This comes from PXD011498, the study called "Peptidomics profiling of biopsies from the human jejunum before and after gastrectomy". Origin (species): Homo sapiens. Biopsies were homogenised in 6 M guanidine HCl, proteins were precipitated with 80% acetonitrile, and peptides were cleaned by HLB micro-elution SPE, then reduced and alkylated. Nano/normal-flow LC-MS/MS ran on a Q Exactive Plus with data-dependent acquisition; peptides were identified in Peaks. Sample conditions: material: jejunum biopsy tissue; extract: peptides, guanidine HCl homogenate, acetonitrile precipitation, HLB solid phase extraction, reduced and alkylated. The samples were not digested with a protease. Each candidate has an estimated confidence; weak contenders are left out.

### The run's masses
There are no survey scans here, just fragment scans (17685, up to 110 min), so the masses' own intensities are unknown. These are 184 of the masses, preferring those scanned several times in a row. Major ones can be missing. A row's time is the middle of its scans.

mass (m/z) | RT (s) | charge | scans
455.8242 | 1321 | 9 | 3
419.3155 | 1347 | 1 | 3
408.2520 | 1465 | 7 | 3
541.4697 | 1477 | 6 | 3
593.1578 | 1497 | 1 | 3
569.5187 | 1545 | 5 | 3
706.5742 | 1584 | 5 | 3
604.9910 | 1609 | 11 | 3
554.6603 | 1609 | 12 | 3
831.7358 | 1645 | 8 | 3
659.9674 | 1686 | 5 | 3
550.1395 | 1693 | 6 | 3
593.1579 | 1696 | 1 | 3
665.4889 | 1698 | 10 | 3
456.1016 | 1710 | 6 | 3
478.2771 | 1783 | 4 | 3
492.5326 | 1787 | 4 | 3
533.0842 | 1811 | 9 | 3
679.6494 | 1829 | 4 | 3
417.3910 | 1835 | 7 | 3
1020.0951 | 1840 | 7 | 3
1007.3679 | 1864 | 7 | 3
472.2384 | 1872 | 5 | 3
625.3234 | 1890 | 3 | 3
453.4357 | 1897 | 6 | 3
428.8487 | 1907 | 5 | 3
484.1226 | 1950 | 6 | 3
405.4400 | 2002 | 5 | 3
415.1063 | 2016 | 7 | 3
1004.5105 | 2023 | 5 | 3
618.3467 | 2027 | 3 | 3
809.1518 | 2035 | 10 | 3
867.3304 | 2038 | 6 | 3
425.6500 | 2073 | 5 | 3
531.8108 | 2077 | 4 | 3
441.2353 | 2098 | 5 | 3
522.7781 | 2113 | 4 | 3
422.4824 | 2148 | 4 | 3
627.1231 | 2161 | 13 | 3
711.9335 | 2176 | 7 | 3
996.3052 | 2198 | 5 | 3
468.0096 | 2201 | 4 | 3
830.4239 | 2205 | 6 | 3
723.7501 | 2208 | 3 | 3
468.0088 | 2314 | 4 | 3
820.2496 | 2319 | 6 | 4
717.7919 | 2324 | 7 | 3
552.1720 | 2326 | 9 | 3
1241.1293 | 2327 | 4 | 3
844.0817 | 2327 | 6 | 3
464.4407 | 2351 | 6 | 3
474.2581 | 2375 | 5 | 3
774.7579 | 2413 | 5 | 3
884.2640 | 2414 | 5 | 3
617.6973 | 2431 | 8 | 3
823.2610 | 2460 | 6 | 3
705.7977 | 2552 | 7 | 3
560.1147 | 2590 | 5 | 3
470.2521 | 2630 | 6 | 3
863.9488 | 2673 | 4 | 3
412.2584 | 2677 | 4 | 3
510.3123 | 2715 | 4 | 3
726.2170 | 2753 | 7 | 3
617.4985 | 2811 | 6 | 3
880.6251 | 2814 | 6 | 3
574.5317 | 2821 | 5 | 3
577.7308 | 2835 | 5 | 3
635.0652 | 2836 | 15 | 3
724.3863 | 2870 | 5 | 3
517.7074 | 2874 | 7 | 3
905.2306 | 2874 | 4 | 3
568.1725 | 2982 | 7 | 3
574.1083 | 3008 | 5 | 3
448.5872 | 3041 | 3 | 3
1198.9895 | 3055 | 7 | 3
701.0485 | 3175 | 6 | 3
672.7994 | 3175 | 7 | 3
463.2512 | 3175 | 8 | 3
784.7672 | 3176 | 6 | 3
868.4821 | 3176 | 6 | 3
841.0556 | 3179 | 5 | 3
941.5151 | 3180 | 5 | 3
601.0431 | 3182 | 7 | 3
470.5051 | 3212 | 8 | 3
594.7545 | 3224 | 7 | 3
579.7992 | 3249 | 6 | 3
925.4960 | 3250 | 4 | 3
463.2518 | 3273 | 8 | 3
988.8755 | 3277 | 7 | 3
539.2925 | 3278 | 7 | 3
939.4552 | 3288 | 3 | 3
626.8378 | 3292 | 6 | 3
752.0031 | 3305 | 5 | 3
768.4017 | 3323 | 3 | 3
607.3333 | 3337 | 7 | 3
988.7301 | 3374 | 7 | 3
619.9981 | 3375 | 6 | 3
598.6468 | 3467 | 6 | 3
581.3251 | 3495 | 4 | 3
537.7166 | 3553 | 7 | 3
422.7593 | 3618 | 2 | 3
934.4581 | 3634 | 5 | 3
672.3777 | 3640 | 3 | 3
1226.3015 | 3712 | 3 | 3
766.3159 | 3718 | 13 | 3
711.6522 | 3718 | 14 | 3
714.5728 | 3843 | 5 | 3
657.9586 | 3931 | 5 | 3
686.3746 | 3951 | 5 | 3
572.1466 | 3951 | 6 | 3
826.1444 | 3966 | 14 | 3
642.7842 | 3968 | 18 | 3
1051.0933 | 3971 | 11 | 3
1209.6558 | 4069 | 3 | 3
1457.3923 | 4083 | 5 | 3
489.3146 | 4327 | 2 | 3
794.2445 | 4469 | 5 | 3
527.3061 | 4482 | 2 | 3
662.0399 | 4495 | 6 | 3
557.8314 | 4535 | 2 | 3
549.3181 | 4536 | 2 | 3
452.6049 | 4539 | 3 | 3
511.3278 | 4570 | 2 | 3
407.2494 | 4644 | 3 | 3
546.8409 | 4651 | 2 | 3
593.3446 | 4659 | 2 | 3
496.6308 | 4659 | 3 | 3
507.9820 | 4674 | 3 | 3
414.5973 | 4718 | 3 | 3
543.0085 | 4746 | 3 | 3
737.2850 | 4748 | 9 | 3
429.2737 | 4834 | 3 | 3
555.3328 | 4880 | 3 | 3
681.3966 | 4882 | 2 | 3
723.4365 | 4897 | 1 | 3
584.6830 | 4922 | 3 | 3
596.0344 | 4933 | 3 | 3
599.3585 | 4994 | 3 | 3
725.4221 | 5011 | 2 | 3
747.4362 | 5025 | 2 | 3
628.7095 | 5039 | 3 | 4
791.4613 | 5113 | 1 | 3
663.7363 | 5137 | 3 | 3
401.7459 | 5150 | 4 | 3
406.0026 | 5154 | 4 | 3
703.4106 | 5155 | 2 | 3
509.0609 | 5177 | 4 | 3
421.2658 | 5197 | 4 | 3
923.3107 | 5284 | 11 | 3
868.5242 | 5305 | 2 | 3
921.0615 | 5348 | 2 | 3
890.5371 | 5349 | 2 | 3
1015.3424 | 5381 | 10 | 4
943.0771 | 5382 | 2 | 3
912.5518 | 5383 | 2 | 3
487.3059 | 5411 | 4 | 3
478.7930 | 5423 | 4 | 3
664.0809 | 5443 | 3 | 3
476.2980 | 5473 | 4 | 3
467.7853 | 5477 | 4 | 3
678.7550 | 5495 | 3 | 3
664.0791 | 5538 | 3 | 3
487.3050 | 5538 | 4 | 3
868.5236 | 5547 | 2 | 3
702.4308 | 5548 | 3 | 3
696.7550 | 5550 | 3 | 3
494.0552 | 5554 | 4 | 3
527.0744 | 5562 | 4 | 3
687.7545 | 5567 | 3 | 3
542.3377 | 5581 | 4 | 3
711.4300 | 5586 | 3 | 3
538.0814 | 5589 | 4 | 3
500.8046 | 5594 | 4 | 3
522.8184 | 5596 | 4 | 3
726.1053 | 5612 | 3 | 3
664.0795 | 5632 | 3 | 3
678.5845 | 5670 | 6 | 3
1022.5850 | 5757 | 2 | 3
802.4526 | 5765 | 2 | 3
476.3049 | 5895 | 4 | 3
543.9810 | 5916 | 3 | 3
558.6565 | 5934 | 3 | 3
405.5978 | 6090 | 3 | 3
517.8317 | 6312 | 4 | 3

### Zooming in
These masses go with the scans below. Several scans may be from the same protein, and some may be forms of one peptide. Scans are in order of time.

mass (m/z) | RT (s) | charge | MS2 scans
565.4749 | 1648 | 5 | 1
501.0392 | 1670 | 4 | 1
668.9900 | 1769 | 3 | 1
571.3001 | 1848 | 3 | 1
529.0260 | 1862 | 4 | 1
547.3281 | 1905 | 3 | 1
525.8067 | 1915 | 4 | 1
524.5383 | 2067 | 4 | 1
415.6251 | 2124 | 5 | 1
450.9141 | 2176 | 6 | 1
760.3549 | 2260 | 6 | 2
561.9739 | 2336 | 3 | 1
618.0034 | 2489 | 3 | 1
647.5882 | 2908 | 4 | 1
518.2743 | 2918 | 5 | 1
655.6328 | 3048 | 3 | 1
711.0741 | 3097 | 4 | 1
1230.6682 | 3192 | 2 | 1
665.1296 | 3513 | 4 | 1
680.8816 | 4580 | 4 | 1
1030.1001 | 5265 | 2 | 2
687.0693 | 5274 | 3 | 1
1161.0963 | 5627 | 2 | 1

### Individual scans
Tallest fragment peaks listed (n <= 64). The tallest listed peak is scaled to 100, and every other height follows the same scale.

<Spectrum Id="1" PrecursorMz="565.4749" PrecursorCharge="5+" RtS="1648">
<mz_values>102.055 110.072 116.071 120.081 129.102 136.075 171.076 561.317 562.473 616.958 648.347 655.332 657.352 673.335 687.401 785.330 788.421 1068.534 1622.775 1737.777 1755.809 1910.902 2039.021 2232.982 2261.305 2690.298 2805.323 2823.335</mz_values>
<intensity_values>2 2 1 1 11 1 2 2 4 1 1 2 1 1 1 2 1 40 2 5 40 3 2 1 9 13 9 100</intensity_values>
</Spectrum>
Ions assigned: 785.330 y6 | 1755.809 y14 | 1068.534 b9 | 1910.902 b16 | 2039.021 b17 | 2690.298 b22 | 2823.335 prec | 102.055 immonium E | 110.072 immonium H
First choice: GMRNQIRPDVRQDESQKWRHGDD
P(correct): 60%
Could also be: something unlisted, 40%
Source protein: Autophagy-related protein 2 homolog B (ATG2B, Q96BY7), if the peptide is right

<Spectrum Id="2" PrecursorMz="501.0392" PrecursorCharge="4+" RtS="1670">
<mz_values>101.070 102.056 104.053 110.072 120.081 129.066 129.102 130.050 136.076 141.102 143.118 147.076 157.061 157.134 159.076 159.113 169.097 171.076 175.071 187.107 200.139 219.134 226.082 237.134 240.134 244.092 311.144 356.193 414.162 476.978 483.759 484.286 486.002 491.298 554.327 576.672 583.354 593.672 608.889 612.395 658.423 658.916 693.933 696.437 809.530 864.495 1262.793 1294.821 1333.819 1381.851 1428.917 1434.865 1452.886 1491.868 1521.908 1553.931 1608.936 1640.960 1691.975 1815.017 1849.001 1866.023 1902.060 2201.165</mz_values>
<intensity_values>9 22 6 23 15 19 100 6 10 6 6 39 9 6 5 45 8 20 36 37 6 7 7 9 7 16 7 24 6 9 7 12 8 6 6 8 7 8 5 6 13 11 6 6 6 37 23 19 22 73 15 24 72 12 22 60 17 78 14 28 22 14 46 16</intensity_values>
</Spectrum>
Ions assigned: 219.134 y2 | 356.193 y3 | 484.286 y4 | 583.354 y5 | 696.437 y6 | 809.530 y7 | 612.395 y11^2 | 1294.821 y12 | 1381.851 y13 | 1452.886 y14 | 1553.931 y15 | 1640.960 y16 | 864.495 y17^2 | 576.672 y17^3 | 1815.017 y18 | 1902.060 y19 | 187.107 b2 | 102.056 y1-H2O | 1434.865 y14-H2O | 169.097 b2-H2O | 159.113 a2 | 147.076 int(SS-CO) | 157.061 int(SS-H2O) | 159.076 int(AS) | 175.071 int(SS) | 200.139 int(AK) | 237.134 int(HV) | 110.072 immonium H
First choice: VSSSSTASASAKKIIVKHVT
P(correct): 99%
Source protein: Hydroxyacyl-coenzyme A dehydrogenase, mitochondrial (HADH, Q16836)

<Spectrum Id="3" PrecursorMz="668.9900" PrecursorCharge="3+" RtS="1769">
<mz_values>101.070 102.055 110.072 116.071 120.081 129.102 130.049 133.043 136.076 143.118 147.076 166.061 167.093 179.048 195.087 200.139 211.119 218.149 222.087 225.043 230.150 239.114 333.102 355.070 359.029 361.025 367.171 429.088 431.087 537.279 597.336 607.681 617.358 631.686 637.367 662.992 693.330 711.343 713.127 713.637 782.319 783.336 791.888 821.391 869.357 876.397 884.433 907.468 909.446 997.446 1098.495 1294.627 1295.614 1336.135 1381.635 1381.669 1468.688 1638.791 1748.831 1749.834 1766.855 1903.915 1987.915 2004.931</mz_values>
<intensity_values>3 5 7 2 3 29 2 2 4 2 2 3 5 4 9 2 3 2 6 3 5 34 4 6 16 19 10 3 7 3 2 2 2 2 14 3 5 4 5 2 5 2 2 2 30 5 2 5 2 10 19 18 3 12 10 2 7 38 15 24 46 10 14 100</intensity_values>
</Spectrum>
Ions assigned: 179.048 y1 | 782.319 y6 | 869.357 y7 | 997.446 y8 | 1098.495 y9 | 1294.627 y11 | 1381.669 y12 | 1468.688 y13 | 1638.791 y15 | 1766.855 y16 | 1903.915 y17 | 239.114 b2 | 367.171 b3 | 537.279 b5 | 711.343 b7 | 907.468 b9 | 1748.831 y16-H2O | 1749.834 y16-NH3 | 693.330 b7-H2O | 211.119 a2 | 662.992 prec-H2O^3 | 230.150 int(TK) | 101.070 immonium Q | 102.055 immonium E | 110.072 immonium H | 120.081 immonium F | 133.043 immonium C(cam)
First choice: THQGLSSPVTKSFNRGEC[+57.0215]
P(correct): 99%
Source protein: Immunoglobulin kappa constant (IGKC, P01834) (or a close relative)

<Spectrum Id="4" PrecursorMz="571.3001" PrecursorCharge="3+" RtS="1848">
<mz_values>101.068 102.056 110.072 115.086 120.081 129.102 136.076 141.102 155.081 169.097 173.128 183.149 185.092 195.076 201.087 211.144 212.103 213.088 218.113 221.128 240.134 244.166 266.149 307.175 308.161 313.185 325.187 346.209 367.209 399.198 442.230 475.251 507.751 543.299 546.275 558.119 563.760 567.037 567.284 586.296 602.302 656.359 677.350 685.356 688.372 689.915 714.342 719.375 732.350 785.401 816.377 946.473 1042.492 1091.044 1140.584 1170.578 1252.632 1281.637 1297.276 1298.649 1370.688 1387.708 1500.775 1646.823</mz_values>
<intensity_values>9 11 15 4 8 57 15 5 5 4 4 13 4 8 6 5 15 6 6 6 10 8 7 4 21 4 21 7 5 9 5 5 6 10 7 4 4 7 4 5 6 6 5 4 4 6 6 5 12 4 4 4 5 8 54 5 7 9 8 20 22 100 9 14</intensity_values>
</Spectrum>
Ions assigned: 218.113 y2 | 346.209 y3 | 475.251 y4 | 732.350 y6 | 1387.708 y12 | 212.103 b2 | 325.187 b3 | 201.087 y2-NH3 | 714.342 y6-H2O | 1370.688 y12-NH3 | 685.356 y12-H2O^2 | 195.076 b2-NH3 | 307.175 b3-H2O | 308.161 b3-NH3 | 313.185 int(PSK) | 442.230 int(PSKE) | 656.359 int(PSKETI) | 102.056 immonium E
First choice: NPLPSKETIEQEKQA
P(correct): 99%
Source protein: Thymosin beta-4 (TMSB4X, P62328)

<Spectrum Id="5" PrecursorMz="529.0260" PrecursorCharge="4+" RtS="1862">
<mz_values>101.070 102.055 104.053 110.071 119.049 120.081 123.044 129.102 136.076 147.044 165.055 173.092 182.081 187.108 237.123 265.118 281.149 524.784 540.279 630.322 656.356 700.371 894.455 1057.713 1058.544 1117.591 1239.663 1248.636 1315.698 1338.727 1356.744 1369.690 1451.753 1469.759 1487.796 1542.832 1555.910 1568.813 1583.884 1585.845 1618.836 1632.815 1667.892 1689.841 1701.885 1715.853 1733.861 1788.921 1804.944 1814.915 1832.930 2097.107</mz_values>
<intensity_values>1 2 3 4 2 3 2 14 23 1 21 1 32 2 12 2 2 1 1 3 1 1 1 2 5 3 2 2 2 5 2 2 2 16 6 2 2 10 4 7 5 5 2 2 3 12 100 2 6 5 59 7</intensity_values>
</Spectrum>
Ions assigned: 182.081 y1 | 281.149 y2 | 265.118 b2 | 1487.796 b13 | 1618.836 b14 | 540.279 b14^3 | 1733.861 b15 | 1832.930 b16 | 700.371 b12-NH3^2 | 1715.853 b15-H2O | 1814.915 b16-H2O | 237.123 a2 | 1804.944 a16 | 173.092 int(TA) | 102.055 immonium E | 104.053 immonium M | 110.071 immonium H | 136.076 immonium Y
First choice: TYTEHAKRKTVTAMDVVY
P(correct): 90%
Source protein: Histone H4 (H4C1, P62805)

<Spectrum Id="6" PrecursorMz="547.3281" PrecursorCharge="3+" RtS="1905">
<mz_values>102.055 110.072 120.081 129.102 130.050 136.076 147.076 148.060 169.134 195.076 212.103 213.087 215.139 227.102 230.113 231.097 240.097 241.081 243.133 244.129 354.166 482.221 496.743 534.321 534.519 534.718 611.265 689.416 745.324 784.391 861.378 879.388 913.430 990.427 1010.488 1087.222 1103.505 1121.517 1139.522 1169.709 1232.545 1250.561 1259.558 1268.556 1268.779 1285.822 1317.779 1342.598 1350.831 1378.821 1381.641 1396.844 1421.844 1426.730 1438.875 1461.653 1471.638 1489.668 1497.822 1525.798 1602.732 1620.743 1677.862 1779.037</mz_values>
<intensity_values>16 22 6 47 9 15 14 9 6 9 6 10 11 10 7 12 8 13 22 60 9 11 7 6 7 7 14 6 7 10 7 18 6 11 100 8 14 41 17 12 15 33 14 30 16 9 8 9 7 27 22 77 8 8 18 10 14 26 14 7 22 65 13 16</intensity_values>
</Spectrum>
Ions assigned: 147.076 y1 | 244.129 y2 | 1169.709 b10 | 1268.779 b11 | 1396.844 b12 | 130.050 y1-NH3 | 227.102 y2-NH3 | 689.416 y12-H2O^2 | 1378.821 b12-H2O
First choice: LMRLAKLKSQVQPQ
P(correct): 90%
Source protein: Lambda-crystallin homolog (CRYL1, Q9Y2S2)

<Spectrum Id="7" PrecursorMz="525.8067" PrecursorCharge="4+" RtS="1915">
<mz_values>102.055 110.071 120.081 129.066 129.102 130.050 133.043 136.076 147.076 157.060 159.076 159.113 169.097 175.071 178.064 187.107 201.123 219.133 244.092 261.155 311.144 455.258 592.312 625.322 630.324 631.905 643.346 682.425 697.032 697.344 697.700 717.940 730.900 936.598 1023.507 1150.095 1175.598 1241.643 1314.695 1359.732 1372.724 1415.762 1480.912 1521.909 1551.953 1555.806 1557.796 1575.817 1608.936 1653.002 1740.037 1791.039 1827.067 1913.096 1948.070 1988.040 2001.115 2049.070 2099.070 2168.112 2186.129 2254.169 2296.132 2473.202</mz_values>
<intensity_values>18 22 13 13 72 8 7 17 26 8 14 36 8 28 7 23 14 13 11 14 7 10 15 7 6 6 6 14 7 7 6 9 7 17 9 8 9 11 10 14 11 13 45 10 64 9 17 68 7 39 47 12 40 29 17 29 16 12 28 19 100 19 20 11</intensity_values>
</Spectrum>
Compared with scan 2, this peptide measures about 99.07 Da heavier. Shared peaks include that scan's b2. Moved by the same mass: scan 2's y3 to 455.258 (y4 here), y5 to 682.425 (y6 here), y13 to 1480.912 (y14 here), y14 to 1551.953 (y15 here), y15 to 1653.002 (y16 here).
Ions assigned: 219.133 y2 | 455.258 y4 | 682.425 y6 | 1480.912 y14 | 1551.953 y15 | 1653.002 y16 | 1740.037 y17 | 1827.067 y18 | 2001.115 y20 | 187.107 b2 | 201.123 y2-H2O | 169.097 b2-H2O | 1175.598 b13-NH3 | 159.113 a2 | 110.071 immonium H
First choice: VSSSSTASASAKKIIVKHVTV
P(correct): 99%
Source protein: Hydroxyacyl-coenzyme A dehydrogenase, mitochondrial (HADH, Q16836)

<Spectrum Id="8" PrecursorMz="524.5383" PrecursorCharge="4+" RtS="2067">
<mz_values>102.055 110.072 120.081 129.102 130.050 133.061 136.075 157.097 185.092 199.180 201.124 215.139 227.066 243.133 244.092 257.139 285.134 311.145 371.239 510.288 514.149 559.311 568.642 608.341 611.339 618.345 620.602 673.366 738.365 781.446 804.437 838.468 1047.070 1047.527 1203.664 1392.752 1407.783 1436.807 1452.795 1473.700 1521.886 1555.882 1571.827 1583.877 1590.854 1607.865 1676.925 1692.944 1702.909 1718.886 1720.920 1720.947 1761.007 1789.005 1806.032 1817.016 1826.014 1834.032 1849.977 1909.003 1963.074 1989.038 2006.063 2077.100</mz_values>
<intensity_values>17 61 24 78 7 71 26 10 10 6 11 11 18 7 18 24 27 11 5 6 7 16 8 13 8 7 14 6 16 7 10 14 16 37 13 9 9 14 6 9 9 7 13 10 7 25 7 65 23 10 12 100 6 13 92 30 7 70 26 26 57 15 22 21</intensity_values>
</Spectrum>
Ions assigned: 133.061 y1 | 285.134 b2 | 781.446 b6 | 1607.865 b13 | 804.437 b13^2 | 1720.947 b14 | 1834.032 b15 | 1963.074 b16 | 244.092 y2-H2O | 559.311 b9-H2O^2 | 1817.016 b15-NH3 | 257.139 a2 | 1692.944 a14 | 1806.032 a15 | 215.139 int(LE-CO) | 243.133 int(LE) | 102.055 immonium E | 110.072 immonium H | 120.081 immonium F
First choice: HFLLNRPKEEKSQLLEN
P(correct): 90%
Source protein: Large ribosomal subunit protein mL65 (MRPS30, Q9NP92)

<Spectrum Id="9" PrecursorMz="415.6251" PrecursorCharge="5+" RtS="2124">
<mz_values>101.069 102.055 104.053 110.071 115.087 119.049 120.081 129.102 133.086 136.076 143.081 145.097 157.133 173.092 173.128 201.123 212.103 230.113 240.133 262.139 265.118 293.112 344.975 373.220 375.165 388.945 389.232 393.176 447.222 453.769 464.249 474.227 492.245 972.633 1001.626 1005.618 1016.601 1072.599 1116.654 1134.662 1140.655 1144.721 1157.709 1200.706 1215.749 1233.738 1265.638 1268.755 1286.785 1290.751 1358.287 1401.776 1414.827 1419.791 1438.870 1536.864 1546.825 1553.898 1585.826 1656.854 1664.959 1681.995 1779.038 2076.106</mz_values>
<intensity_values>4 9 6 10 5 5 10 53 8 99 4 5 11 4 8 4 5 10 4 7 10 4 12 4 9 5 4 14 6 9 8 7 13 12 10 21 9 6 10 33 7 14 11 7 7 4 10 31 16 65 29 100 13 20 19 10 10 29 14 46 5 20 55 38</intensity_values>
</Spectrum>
Ions assigned: 262.139 y2 | 1005.618 y8 | 1134.662 y9 | 1233.738 y10 | 1290.751 y11 | 1419.791 y12 | 230.113 b2 | 393.176 b3 | 492.245 b4 | 1116.654 y9-H2O | 1401.776 y12-H2O | 212.103 b2-H2O | 375.165 b3-H2O | 464.249 a4 | 265.118 int(TY) | 293.112 int(YE) | 102.055 immonium E | 120.081 immonium F | 136.076 immonium Y
First choice: QTYVYEGVEAKRIFKKD
P(correct): 99%
Source protein: Fatty acid-binding protein, intestinal (FABP2, P12104)

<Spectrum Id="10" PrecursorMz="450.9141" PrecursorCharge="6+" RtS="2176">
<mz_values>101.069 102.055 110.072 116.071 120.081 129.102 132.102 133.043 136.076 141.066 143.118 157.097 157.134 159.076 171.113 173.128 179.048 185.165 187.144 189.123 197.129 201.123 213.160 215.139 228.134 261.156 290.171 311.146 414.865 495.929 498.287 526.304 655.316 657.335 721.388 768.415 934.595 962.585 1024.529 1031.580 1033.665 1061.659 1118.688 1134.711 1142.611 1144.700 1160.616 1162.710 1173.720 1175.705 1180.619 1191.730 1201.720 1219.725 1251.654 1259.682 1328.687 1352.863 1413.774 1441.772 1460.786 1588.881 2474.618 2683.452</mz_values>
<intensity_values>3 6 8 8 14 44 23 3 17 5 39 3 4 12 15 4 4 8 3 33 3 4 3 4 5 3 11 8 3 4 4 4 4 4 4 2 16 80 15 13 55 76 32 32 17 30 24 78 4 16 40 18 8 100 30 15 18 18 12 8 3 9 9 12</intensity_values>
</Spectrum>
Ions assigned: 179.048 y1 | 1031.580 y8 | 1160.616 y9 | 1259.682 y10 | 1328.687 b12 | 1441.772 b13 | 721.388 b13^2 | 1142.611 y9-H2O | 159.076 a2 | 1413.774 a13 | 102.055 immonium E | 133.043 immonium C(cam)
First choice: ADKSKQEALKNDLVEALKRKQQC[+57.0215]
P(correct): 60%
Could also be: something unlisted, 40%
Source protein: F-actin-capping protein subunit beta (CAPZB, P47756), if the peptide is right

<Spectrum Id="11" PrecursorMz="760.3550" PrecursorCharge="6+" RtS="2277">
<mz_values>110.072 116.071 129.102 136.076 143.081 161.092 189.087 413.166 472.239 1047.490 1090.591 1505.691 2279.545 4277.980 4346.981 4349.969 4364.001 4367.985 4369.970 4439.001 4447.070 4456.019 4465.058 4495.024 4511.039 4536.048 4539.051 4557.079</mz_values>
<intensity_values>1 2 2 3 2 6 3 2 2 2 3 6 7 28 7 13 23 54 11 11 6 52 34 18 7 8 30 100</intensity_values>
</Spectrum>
Ions assigned: none made
First choice: unassigned

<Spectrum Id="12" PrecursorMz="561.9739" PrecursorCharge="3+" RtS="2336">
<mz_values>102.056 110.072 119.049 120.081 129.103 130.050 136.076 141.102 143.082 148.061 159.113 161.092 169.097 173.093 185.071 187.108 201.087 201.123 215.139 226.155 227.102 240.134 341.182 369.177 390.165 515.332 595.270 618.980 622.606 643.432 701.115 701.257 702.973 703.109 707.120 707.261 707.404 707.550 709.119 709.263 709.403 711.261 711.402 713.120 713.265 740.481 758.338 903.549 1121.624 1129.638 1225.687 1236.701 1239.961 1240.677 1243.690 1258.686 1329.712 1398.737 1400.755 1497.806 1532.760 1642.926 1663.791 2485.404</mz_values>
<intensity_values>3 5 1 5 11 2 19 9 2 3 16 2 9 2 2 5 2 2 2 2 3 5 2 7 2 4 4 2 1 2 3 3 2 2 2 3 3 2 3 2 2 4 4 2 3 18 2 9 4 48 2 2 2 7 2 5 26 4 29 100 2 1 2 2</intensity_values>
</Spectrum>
Ions assigned: 515.332 y5 | 643.432 y6 | 740.481 y7 | 903.549 y8 | 1129.638 y10 | 1258.686 y11 | 1329.712 y12 | 1400.755 y13 | 1497.806 y14 | 187.108 b2 | 1240.677 y11-H2O | 169.097 b2-H2O | 159.113 a2 | 143.082 int(AA) | 173.093 int(AE-CO) | 201.087 int(AE) | 226.155 int(PK) | 227.102 int(EP) | 240.134 int(PAA) | 369.177 int(PAAE) | 390.165 int(PEY) | 595.270 int(PAAEPE) | 102.056 immonium E | 136.076 immonium Y
First choice: SVPAAEPEYPKGIRAV
P(correct): 99%
Source protein: Adenylate kinase 2, mitochondrial (AK2, P54819)

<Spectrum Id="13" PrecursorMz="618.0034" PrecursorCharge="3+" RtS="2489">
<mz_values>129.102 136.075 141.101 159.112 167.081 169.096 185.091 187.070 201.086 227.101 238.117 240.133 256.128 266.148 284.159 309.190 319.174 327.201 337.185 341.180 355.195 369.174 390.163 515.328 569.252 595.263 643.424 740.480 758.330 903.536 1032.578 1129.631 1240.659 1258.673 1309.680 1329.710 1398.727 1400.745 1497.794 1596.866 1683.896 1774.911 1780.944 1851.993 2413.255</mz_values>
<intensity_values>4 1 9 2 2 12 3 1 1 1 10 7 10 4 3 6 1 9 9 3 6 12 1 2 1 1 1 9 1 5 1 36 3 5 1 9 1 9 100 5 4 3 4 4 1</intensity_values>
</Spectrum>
Relative to scan 12, this peptide measures about 168.09 Da heavier. Recurring here: that scan's y6, y7, y8, y10, y11, y12, y13 and y14. Shifted by that mass: scan 12's b2 to 355.195 (b4 here).
Ions assigned: 515.328 y5 | 643.424 y6 | 740.480 y7 | 903.536 y8 | 1032.578 y9 | 1129.631 y10 | 1258.673 y11 | 1329.710 y12 | 1400.745 y13 | 1497.794 y14 | 1596.866 y15 | 1683.896 y16 | 1780.944 y17 | 169.096 b2 | 256.128 b3 | 355.195 b4 | 1240.659 y11-H2O | 238.117 b3-H2O | 337.185 b4-H2O | 141.101 a2 | 327.201 a4 | 1851.993 prec | 167.081 int(PS-H2O) | 185.091 int(PS) | 201.086 int(AE) | 227.101 int(EP) | 240.133 int(PAA) | 266.148 int(PSV-H2O) | 284.159 int(PSV) | 369.174 int(PAAE) | 390.163 int(PEY) | 136.075 immonium Y
First choice: APSVPAAEPEYPKGIRAV
P(correct): 99%
Source protein: Adenylate kinase 2, mitochondrial (AK2, P54819)

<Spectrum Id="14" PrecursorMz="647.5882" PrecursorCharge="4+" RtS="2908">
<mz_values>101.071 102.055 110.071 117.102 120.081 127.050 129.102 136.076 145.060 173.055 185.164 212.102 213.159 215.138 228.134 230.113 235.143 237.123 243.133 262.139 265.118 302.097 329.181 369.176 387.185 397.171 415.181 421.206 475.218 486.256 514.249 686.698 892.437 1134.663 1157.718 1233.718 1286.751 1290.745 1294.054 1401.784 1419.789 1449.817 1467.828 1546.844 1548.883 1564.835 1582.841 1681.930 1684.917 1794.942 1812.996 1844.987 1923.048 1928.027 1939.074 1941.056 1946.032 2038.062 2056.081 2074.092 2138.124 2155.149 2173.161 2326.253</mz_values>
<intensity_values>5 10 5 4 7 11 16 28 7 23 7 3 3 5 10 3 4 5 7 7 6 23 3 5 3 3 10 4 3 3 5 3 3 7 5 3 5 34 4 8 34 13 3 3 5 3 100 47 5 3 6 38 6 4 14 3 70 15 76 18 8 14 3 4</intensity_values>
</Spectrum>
Compared with scan 9, the neutral mass is about 513.23 Da heavier. The peaks in common include that scan's y2, y9, y10, y11 and y12.
Ions assigned: 262.139 y2 | 1134.663 y9 | 1233.718 y10 | 1290.745 y11 | 1419.789 y12 | 1582.841 y13 | 1681.930 y14 | 1844.987 y15 | 1946.032 y16 | 2074.092 y17 | 2173.161 y18 | 173.055 b2 | 302.097 b3 | 415.181 b4 | 514.249 b5 | 1401.784 y12-H2O | 1564.835 y13-H2O | 1928.027 y16-H2O | 2056.081 y17-H2O | 2155.149 y18-H2O | 397.171 b4-H2O | 145.060 a2 | 387.185 a4 | 486.256 a5 | 185.164 int(LV-CO) | 212.102 int(QT-H2O) | 213.159 int(LV) | 215.138 int(EL-CO) | 228.134 int(VQ) | 230.113 int(QT) | 237.123 int(TY-CO) | 243.133 int(EL) | 265.118 int(TY) | 329.181 int(VQT) | 101.071 immonium Q | 102.055 immonium E | 120.081 immonium F | 136.076 immonium Y
First choice: GDELVQTYVYEGVEAKRIFKKD
P(correct): 99%
Source protein: Fatty acid-binding protein, intestinal (FABP2, P12104)

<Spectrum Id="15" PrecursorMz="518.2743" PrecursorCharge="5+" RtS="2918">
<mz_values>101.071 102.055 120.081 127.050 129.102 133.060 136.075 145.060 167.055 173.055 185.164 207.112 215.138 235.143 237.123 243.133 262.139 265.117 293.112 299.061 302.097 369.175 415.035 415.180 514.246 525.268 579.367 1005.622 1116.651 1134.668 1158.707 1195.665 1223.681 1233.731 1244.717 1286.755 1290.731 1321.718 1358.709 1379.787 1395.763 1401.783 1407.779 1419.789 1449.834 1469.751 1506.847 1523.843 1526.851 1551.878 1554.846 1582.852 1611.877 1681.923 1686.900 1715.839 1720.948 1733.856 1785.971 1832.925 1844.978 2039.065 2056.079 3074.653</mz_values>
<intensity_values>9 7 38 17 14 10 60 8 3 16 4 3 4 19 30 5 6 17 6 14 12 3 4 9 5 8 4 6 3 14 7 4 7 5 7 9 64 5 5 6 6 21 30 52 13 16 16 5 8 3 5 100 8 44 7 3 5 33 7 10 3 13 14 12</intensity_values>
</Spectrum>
Same neutral mass as scan 14, in a different charge state and at about the same time. Shared peaks include that scan's b5, y2, y9, y10, y12, y13, y14 and y15.
Ions assigned: 262.139 y2 | 1005.622 y8 | 1134.668 y9 | 1233.731 y10 | 1419.789 y12 | 1582.852 y13 | 1681.923 y14 | 1844.978 y15 | 173.055 b2 | 302.097 b3 | 415.180 b4 | 514.246 b5 | 1116.651 y9-H2O | 1401.783 y12-H2O | 2056.079 y17-H2O | 145.060 a2 | 215.138 int(EL-CO) | 237.123 int(TY-CO) | 243.133 int(EL) | 265.117 int(TY) | 293.112 int(YE) | 101.071 immonium Q | 102.055 immonium E | 120.081 immonium F | 136.075 immonium Y
First choice: GDELVQTYVYEGVEAKRIFKKD
P(correct): 99%
Source protein: Fatty acid-binding protein, intestinal (FABP2, P12104)

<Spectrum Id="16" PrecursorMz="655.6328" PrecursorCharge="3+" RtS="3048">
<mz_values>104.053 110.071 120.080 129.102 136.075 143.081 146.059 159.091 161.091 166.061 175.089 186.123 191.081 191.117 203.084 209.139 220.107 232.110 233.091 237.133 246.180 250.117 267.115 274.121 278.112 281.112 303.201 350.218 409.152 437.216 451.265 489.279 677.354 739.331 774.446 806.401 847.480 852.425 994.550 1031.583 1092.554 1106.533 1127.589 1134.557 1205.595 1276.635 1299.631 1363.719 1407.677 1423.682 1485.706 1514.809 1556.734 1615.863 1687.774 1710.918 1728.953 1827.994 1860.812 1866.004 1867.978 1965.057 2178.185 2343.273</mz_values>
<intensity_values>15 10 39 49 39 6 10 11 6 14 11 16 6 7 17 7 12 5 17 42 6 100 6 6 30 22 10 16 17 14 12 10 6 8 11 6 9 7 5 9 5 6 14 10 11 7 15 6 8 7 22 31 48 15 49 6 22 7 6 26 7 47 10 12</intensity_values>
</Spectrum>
Ions assigned: 281.112 y2 | 852.425 y7 | 1127.589 y9 | 1299.631 y11 | 1485.706 y13 | 1556.734 y14 | 1687.774 y15 | 278.112 b2 | 409.152 b3 | 250.117 a2 | 143.081 int(AA) | 175.089 int(MA-CO) | 203.084 int(MA) | 274.121 int(MAA) | 104.053 immonium M | 120.080 immonium F | 136.075 immonium Y
First choice: NYMAADGDFKIKC[+57.0215]VAFD
P(correct): 99%
Source protein: Galectin-1 (LGALS1, P09382)

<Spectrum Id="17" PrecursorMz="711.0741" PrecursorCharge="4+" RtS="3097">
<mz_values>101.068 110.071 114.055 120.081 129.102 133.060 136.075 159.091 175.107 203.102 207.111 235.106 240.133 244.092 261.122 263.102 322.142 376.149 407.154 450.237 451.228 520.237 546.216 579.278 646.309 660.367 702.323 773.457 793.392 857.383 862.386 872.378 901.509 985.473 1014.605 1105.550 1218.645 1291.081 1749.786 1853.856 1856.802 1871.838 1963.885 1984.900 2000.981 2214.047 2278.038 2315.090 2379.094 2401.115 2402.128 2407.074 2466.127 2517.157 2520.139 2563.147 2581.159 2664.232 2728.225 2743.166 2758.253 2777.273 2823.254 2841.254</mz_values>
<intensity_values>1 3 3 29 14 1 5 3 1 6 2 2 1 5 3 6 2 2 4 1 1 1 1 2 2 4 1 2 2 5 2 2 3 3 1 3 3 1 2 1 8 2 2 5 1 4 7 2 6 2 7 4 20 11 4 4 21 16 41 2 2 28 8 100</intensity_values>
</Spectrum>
Ions assigned: 175.107 y2 | 322.142 y3 | 450.237 y4 | 579.278 y5 | 857.383 y7 | 985.473 y8 | 1749.786 y14 | 1963.885 y16 | 2278.038 y18 | 2379.094 y19 | 2466.127 y20 | 2581.159 y21 | 1291.081 y21^2 | 2728.225 y22 | 114.055 b1 | 261.122 b2 | 376.149 b3 | 1856.802 b15 | 1984.900 b16 | 2520.139 b20 | 793.392 y7-CH4SO | 2214.047 y18-CH4SO | 2315.090 y19-CH4SO | 2402.128 y20-CH4SO | 2517.157 y21-CH4SO | 2563.147 y21-H2O | 2664.232 y22-CH4SO | 546.216 b5-H2O | 862.386 b14-H2O^2 | 235.106 int(FD-CO) | 244.092 int(EN) | 263.102 int(FD) | 407.154 int(ENY) | 120.081 immonium F | 136.075 immonium Y | 159.091 immonium W
First choice: [+42.0106]-AFDSTWKVDRSENYDKFMEKM[+15.9949]GV
P(correct): 99%
Source protein: Fatty acid-binding protein, intestinal (FABP2, P12104)

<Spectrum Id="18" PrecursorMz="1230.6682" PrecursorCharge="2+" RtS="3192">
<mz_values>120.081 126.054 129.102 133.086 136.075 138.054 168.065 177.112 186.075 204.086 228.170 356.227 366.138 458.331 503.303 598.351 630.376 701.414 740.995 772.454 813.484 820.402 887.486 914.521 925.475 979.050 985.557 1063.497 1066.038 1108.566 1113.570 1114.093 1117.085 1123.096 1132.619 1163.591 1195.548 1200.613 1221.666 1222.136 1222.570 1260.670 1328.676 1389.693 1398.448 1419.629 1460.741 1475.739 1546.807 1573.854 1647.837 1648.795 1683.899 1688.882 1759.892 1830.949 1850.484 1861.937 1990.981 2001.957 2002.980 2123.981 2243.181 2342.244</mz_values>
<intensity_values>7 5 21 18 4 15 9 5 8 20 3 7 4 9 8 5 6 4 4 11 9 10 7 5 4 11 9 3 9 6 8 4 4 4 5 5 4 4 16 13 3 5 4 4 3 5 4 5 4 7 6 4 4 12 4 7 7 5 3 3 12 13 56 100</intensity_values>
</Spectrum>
Ions assigned: 458.331 y4 | 630.376 y6 | 701.414 y7 | 772.454 y8 | 887.486 y9 | 1328.676 y13 | 1475.739 y14 | 1546.807 y15 | 1647.837 y16 | 1117.085 y21^2 | 228.170 b2 | 356.227 b3 | 598.351 b5 | 813.484 b7 | 914.521 b8 | 985.557 b9 | 1132.619 b10 | 1260.670 b11 | 1460.741 b13 | 1573.854 b14 | 1688.882 b15 | 1759.892 b16 | 1830.949 b17 | 2002.980 b19 | 1066.038 b20^2 | 1108.566 y21-NH3^2 | 1113.570 b21-H2O^2 | 1114.093 b21-NH3^2 | 1163.591 b22-NH3^2 | 1221.666 prec-H2O^2 | 1222.136 prec-NH3^2 | 120.081 immonium F
First choice: VKQIESKTAFQEALDAAGDKLVV
P(correct): 99%
Source protein: Thioredoxin (TXN, P10599)

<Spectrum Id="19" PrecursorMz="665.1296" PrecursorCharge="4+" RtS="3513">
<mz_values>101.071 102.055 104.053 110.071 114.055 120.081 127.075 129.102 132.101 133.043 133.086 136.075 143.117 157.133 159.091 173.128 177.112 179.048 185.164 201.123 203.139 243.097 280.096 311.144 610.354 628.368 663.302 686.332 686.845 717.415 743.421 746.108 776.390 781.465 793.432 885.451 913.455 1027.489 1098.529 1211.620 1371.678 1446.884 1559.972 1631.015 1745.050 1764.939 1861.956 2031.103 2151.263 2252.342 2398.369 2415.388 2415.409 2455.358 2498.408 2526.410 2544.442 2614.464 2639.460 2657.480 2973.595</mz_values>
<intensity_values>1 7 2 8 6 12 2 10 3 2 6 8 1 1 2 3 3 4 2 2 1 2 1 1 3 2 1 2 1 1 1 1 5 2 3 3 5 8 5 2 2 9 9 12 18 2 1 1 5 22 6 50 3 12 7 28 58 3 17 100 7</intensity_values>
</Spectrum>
Ions assigned: 132.101 y1 | 203.139 y2 | 610.354 y6 | 1446.884 y13 | 1559.972 y14 | 1631.015 y15 | 1745.050 y16 | 2252.342 y20 | 2415.409 y21 | 2544.442 y22 | 114.055 b1 | 243.097 b2 | 663.302 b5 | 776.390 b6 | 913.455 b7 | 1027.489 b8 | 1098.529 b9 | 1211.620 b10 | 2455.358 b21 | 2526.410 b22 | 2398.369 y21-NH3 | 2031.103 b17-NH3 | 885.451 a7 | 2498.408 a22 | 2657.480 prec | 102.055 immonium E | 110.071 immonium H | 136.075 immonium Y
First choice: [+42.0106]-AEYTRLHNALALIRLRNPPVNAI
P(correct): 99%
Source protein: Peroxisomal bifunctional enzyme (EHHADH, Q08426)

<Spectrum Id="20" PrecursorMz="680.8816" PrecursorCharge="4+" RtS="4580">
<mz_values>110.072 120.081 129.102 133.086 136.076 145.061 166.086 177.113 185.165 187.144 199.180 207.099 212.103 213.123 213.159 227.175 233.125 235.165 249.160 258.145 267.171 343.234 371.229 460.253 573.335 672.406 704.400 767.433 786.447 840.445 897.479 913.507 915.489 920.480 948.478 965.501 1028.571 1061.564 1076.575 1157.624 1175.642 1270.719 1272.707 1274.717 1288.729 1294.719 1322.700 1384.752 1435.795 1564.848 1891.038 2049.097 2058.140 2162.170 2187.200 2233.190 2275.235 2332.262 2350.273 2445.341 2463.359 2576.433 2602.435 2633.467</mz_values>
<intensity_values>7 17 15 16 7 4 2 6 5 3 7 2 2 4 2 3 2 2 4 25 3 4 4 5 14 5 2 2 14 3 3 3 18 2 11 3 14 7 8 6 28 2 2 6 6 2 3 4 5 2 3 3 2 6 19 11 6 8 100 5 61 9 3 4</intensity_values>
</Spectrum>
Ions assigned: 460.253 y4 | 573.335 y5 | 672.406 y6 | 786.447 y7 | 915.489 y8 | 1028.571 y9 | 1175.642 y10 | 1274.717 y11 | 2187.200 y19 | 2350.273 y20 | 2463.359 y21 | 2576.433 y22 | 1288.729 y22^2 | 2633.467 y23 | 145.061 b2 | 258.145 b3 | 371.229 b4 | 2049.097 b18 | 897.479 y8-H2O | 1157.624 y10-H2O | 2332.262 y20-H2O | 2445.341 y21-H2O | 343.234 a4 | 185.165 int(VL-CO) | 199.180 int(LI-CO) | 213.159 int(VL) | 227.175 int(LI) | 120.081 immonium F | 136.076 immonium Y
First choice: SGLIYEETRGVLKVFLENVIRDAV
P(correct): 99%
Source protein: Histone H4 (H4C1, P62805)

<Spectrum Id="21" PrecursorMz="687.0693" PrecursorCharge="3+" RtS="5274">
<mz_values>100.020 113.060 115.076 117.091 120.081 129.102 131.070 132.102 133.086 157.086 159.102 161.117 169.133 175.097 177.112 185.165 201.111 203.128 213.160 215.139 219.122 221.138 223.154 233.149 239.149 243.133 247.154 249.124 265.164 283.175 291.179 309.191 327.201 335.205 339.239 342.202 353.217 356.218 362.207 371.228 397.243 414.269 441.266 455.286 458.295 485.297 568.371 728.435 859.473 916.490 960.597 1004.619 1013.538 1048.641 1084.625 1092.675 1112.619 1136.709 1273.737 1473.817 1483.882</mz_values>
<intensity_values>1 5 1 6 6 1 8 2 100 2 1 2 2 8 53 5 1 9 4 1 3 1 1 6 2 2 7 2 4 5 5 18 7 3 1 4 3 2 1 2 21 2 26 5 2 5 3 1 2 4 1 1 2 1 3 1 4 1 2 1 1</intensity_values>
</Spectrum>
Ions assigned: 132.102 y1 | 233.149 y2 | 213.160 b2 | 342.202 b3 | 455.286 b4 | 568.371 b5 | 215.139 y2-H2O | 362.207 y3-H2O | 1473.817 y13-H2O | 185.165 a2 | 120.081 immonium F
First choice: VLELIPLKIFEMGPVFTL
P(correct): 90%
Source protein: Cytochrome c oxidase subunit 2 (MT-CO2, P00403)

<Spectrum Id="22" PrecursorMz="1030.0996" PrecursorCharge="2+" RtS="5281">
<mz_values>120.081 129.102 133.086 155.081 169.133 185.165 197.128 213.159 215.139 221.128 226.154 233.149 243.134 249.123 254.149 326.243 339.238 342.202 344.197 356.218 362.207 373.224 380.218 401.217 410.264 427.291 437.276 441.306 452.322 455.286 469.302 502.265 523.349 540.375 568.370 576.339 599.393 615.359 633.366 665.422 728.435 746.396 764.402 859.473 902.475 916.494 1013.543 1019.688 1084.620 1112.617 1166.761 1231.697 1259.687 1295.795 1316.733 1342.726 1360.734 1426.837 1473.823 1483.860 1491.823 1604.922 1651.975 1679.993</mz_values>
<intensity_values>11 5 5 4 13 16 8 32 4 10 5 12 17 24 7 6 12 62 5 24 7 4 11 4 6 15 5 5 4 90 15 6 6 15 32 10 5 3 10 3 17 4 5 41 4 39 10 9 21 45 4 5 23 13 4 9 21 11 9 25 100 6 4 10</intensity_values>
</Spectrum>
Same neutral mass as scan 21, at another charge and at about the same time. The peaks in common include scan 21's b2, b3, b4, b5 and y2.
Ions assigned: 233.149 y2 | 380.218 y3 | 576.339 y5 | 633.366 y6 | 764.402 y7 | 1491.823 y13 | 1604.922 y14 | 213.159 b2 | 342.202 b3 | 455.286 b4 | 568.370 b5 | 665.422 b6 | 1019.688 b9 | 1166.761 b10 | 1295.795 b11 | 1426.837 b12 | 1483.860 b13 | 1679.993 b15 | 215.139 y2-H2O | 362.207 y3-H2O | 746.396 y7-H2O | 1473.823 y13-H2O | 437.276 b4-H2O | 185.165 a2 | 427.291 a4 | 540.375 a5 | 1651.975 a15 | 155.081 int(GP) | 169.133 int(PV-CO) | 197.128 int(PV) | 221.128 int(FT-CO) | 243.134 int(LE) | 249.123 int(FT) | 254.149 int(GPV) | 339.238 int(PLK) | 344.197 int(PVF) | 356.218 int(LEL) | 401.217 int(GPVF) | 452.322 int(IPLK) | 469.302 int(LELI) | 599.393 int(PLKIF) | 728.435 int(PLKIFE) | 120.081 immonium F
First choice: VLELIPLKIFEMGPVFTL
P(correct): 99%
Source protein: Cytochrome c oxidase subunit 2 (MT-CO2, P00403)

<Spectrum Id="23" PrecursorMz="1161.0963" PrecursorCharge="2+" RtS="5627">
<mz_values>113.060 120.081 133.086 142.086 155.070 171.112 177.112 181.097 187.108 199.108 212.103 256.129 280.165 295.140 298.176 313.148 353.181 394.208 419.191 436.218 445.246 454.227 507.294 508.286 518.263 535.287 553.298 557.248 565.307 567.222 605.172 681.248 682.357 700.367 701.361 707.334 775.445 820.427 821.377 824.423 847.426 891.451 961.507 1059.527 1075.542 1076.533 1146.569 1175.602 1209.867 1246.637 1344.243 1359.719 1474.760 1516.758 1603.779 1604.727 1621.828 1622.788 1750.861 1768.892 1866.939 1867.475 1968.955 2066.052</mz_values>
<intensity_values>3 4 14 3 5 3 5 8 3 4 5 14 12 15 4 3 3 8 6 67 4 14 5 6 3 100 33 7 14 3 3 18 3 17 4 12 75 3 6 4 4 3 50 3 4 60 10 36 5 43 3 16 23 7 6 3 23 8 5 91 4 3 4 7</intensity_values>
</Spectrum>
Ions assigned: 508.286 y4 | 565.307 y5 | 775.445 y7 | 961.507 y9 | 1076.533 y10 | 1175.602 y11 | 1246.637 y12 | 1359.719 y13 | 1474.760 y14 | 1621.828 y15 | 1768.892 y16 | 2066.052 y19 | 142.086 b1 | 256.129 b2 | 353.181 b3 | 454.227 b4 | 553.298 b5 | 700.367 b6 | 847.426 b7 | 1075.542 b9 | 1146.569 b10 | 1750.861 y16-H2O | 436.218 b4-H2O | 535.287 b5-H2O | 682.357 b6-H2O | 171.112 int(AV) | 181.097 int(PT-H2O) | 187.108 int(VS) | 199.108 int(PT) | 212.103 int(NP) | 280.165 int(PTV-H2O) | 295.140 int(NPT-H2O) | 298.176 int(PTV) | 313.148 int(NPT) | 445.246 int(PTVF) | 707.334 int(PTVFFD) | 120.081 immonium F
First choice: [+42.0106]-VNPTVFFDIAVDGEPLGRVSF
P(correct): 99%
Source protein: Peptidyl-prolyl cis-trans isomerase A (PPIA, P62937)

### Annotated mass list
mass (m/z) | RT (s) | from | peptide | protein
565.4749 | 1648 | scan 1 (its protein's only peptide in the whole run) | GMRNQIRPDVRQDESQKWRHGDD (uncertain) | ATG2B, if the peptide is right (rests on one peptide)
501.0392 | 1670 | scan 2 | VSSSSTASASAKKIIVKHVT | HADH
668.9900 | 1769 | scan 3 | THQGLSSPVTKSFNRGEC[+57.0215] | IGKC (or a close relative)
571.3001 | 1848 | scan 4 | NPLPSKETIEQEKQA | TMSB4X
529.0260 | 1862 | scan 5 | TYTEHAKRKTVTAMDVVY | H4C1
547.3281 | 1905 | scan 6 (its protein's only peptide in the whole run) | LMRLAKLKSQVQPQ | CRYL1 (rests on one peptide)
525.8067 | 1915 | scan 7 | VSSSSTASASAKKIIVKHVTV | HADH
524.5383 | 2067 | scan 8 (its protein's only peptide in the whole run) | HFLLNRPKEEKSQLLEN | MRPS30 (rests on one peptide)
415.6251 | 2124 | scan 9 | QTYVYEGVEAKRIFKKD | FABP2
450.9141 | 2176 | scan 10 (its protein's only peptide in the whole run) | ADKSKQEALKNDLVEALKRKQQC[+57.0215] (uncertain) | CAPZB, if the peptide is right (rests on one peptide)
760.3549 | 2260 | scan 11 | unlabelled | -
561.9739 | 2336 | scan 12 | SVPAAEPEYPKGIRAV | AK2
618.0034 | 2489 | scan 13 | APSVPAAEPEYPKGIRAV | AK2
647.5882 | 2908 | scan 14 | GDELVQTYVYEGVEAKRIFKKD | FABP2
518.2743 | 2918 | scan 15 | GDELVQTYVYEGVEAKRIFKKD | FABP2
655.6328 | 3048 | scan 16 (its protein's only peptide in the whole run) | NYMAADGDFKIKC[+57.0215]VAFD | LGALS1 (rests on one peptide)
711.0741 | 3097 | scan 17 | [+42.0106]-AFDSTWKVDRSENYDKFMEKM[+15.9949]GV | FABP2
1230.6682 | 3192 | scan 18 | VKQIESKTAFQEALDAAGDKLVV | TXN
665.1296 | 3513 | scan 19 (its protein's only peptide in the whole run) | [+42.0106]-AEYTRLHNALALIRLRNPPVNAI | EHHADH (rests on one peptide)
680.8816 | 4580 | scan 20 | SGLIYEETRGVLKVFLENVIRDAV | H4C1
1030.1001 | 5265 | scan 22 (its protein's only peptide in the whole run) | VLELIPLKIFEMGPVFTL | MT-CO2 (rests on one peptide)
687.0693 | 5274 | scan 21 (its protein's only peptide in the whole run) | VLELIPLKIFEMGPVFTL | MT-CO2 (rests on one peptide)
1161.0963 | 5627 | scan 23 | [+42.0106]-VNPTVFFDIAVDGEPLGRVSF | PPIA

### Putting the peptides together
- Scans 2 and 7: 2 peptides of Hydroxyacyl-coenzyme A dehydrogenase, mitochondrial (HADH, Q16836). These scans cover residues 12-32 of its 314 residues.
- Scans 5 and 20: 2 peptides of Histone H4 (H4C1, P62805). These scans cover residues 48-89 of its 103 residues.
- Scans 9, 14, 15 and 17: 3 peptides of Fatty acid-binding protein, intestinal (FABP2, P12104). These scans cover residues 2-24 and 111-132 of its 132 residues.
- Scans 12 and 13: 2 peptides of Adenylate kinase 2, mitochondrial (AK2, P54819). These scans cover residues 2-19 of its 239 residues.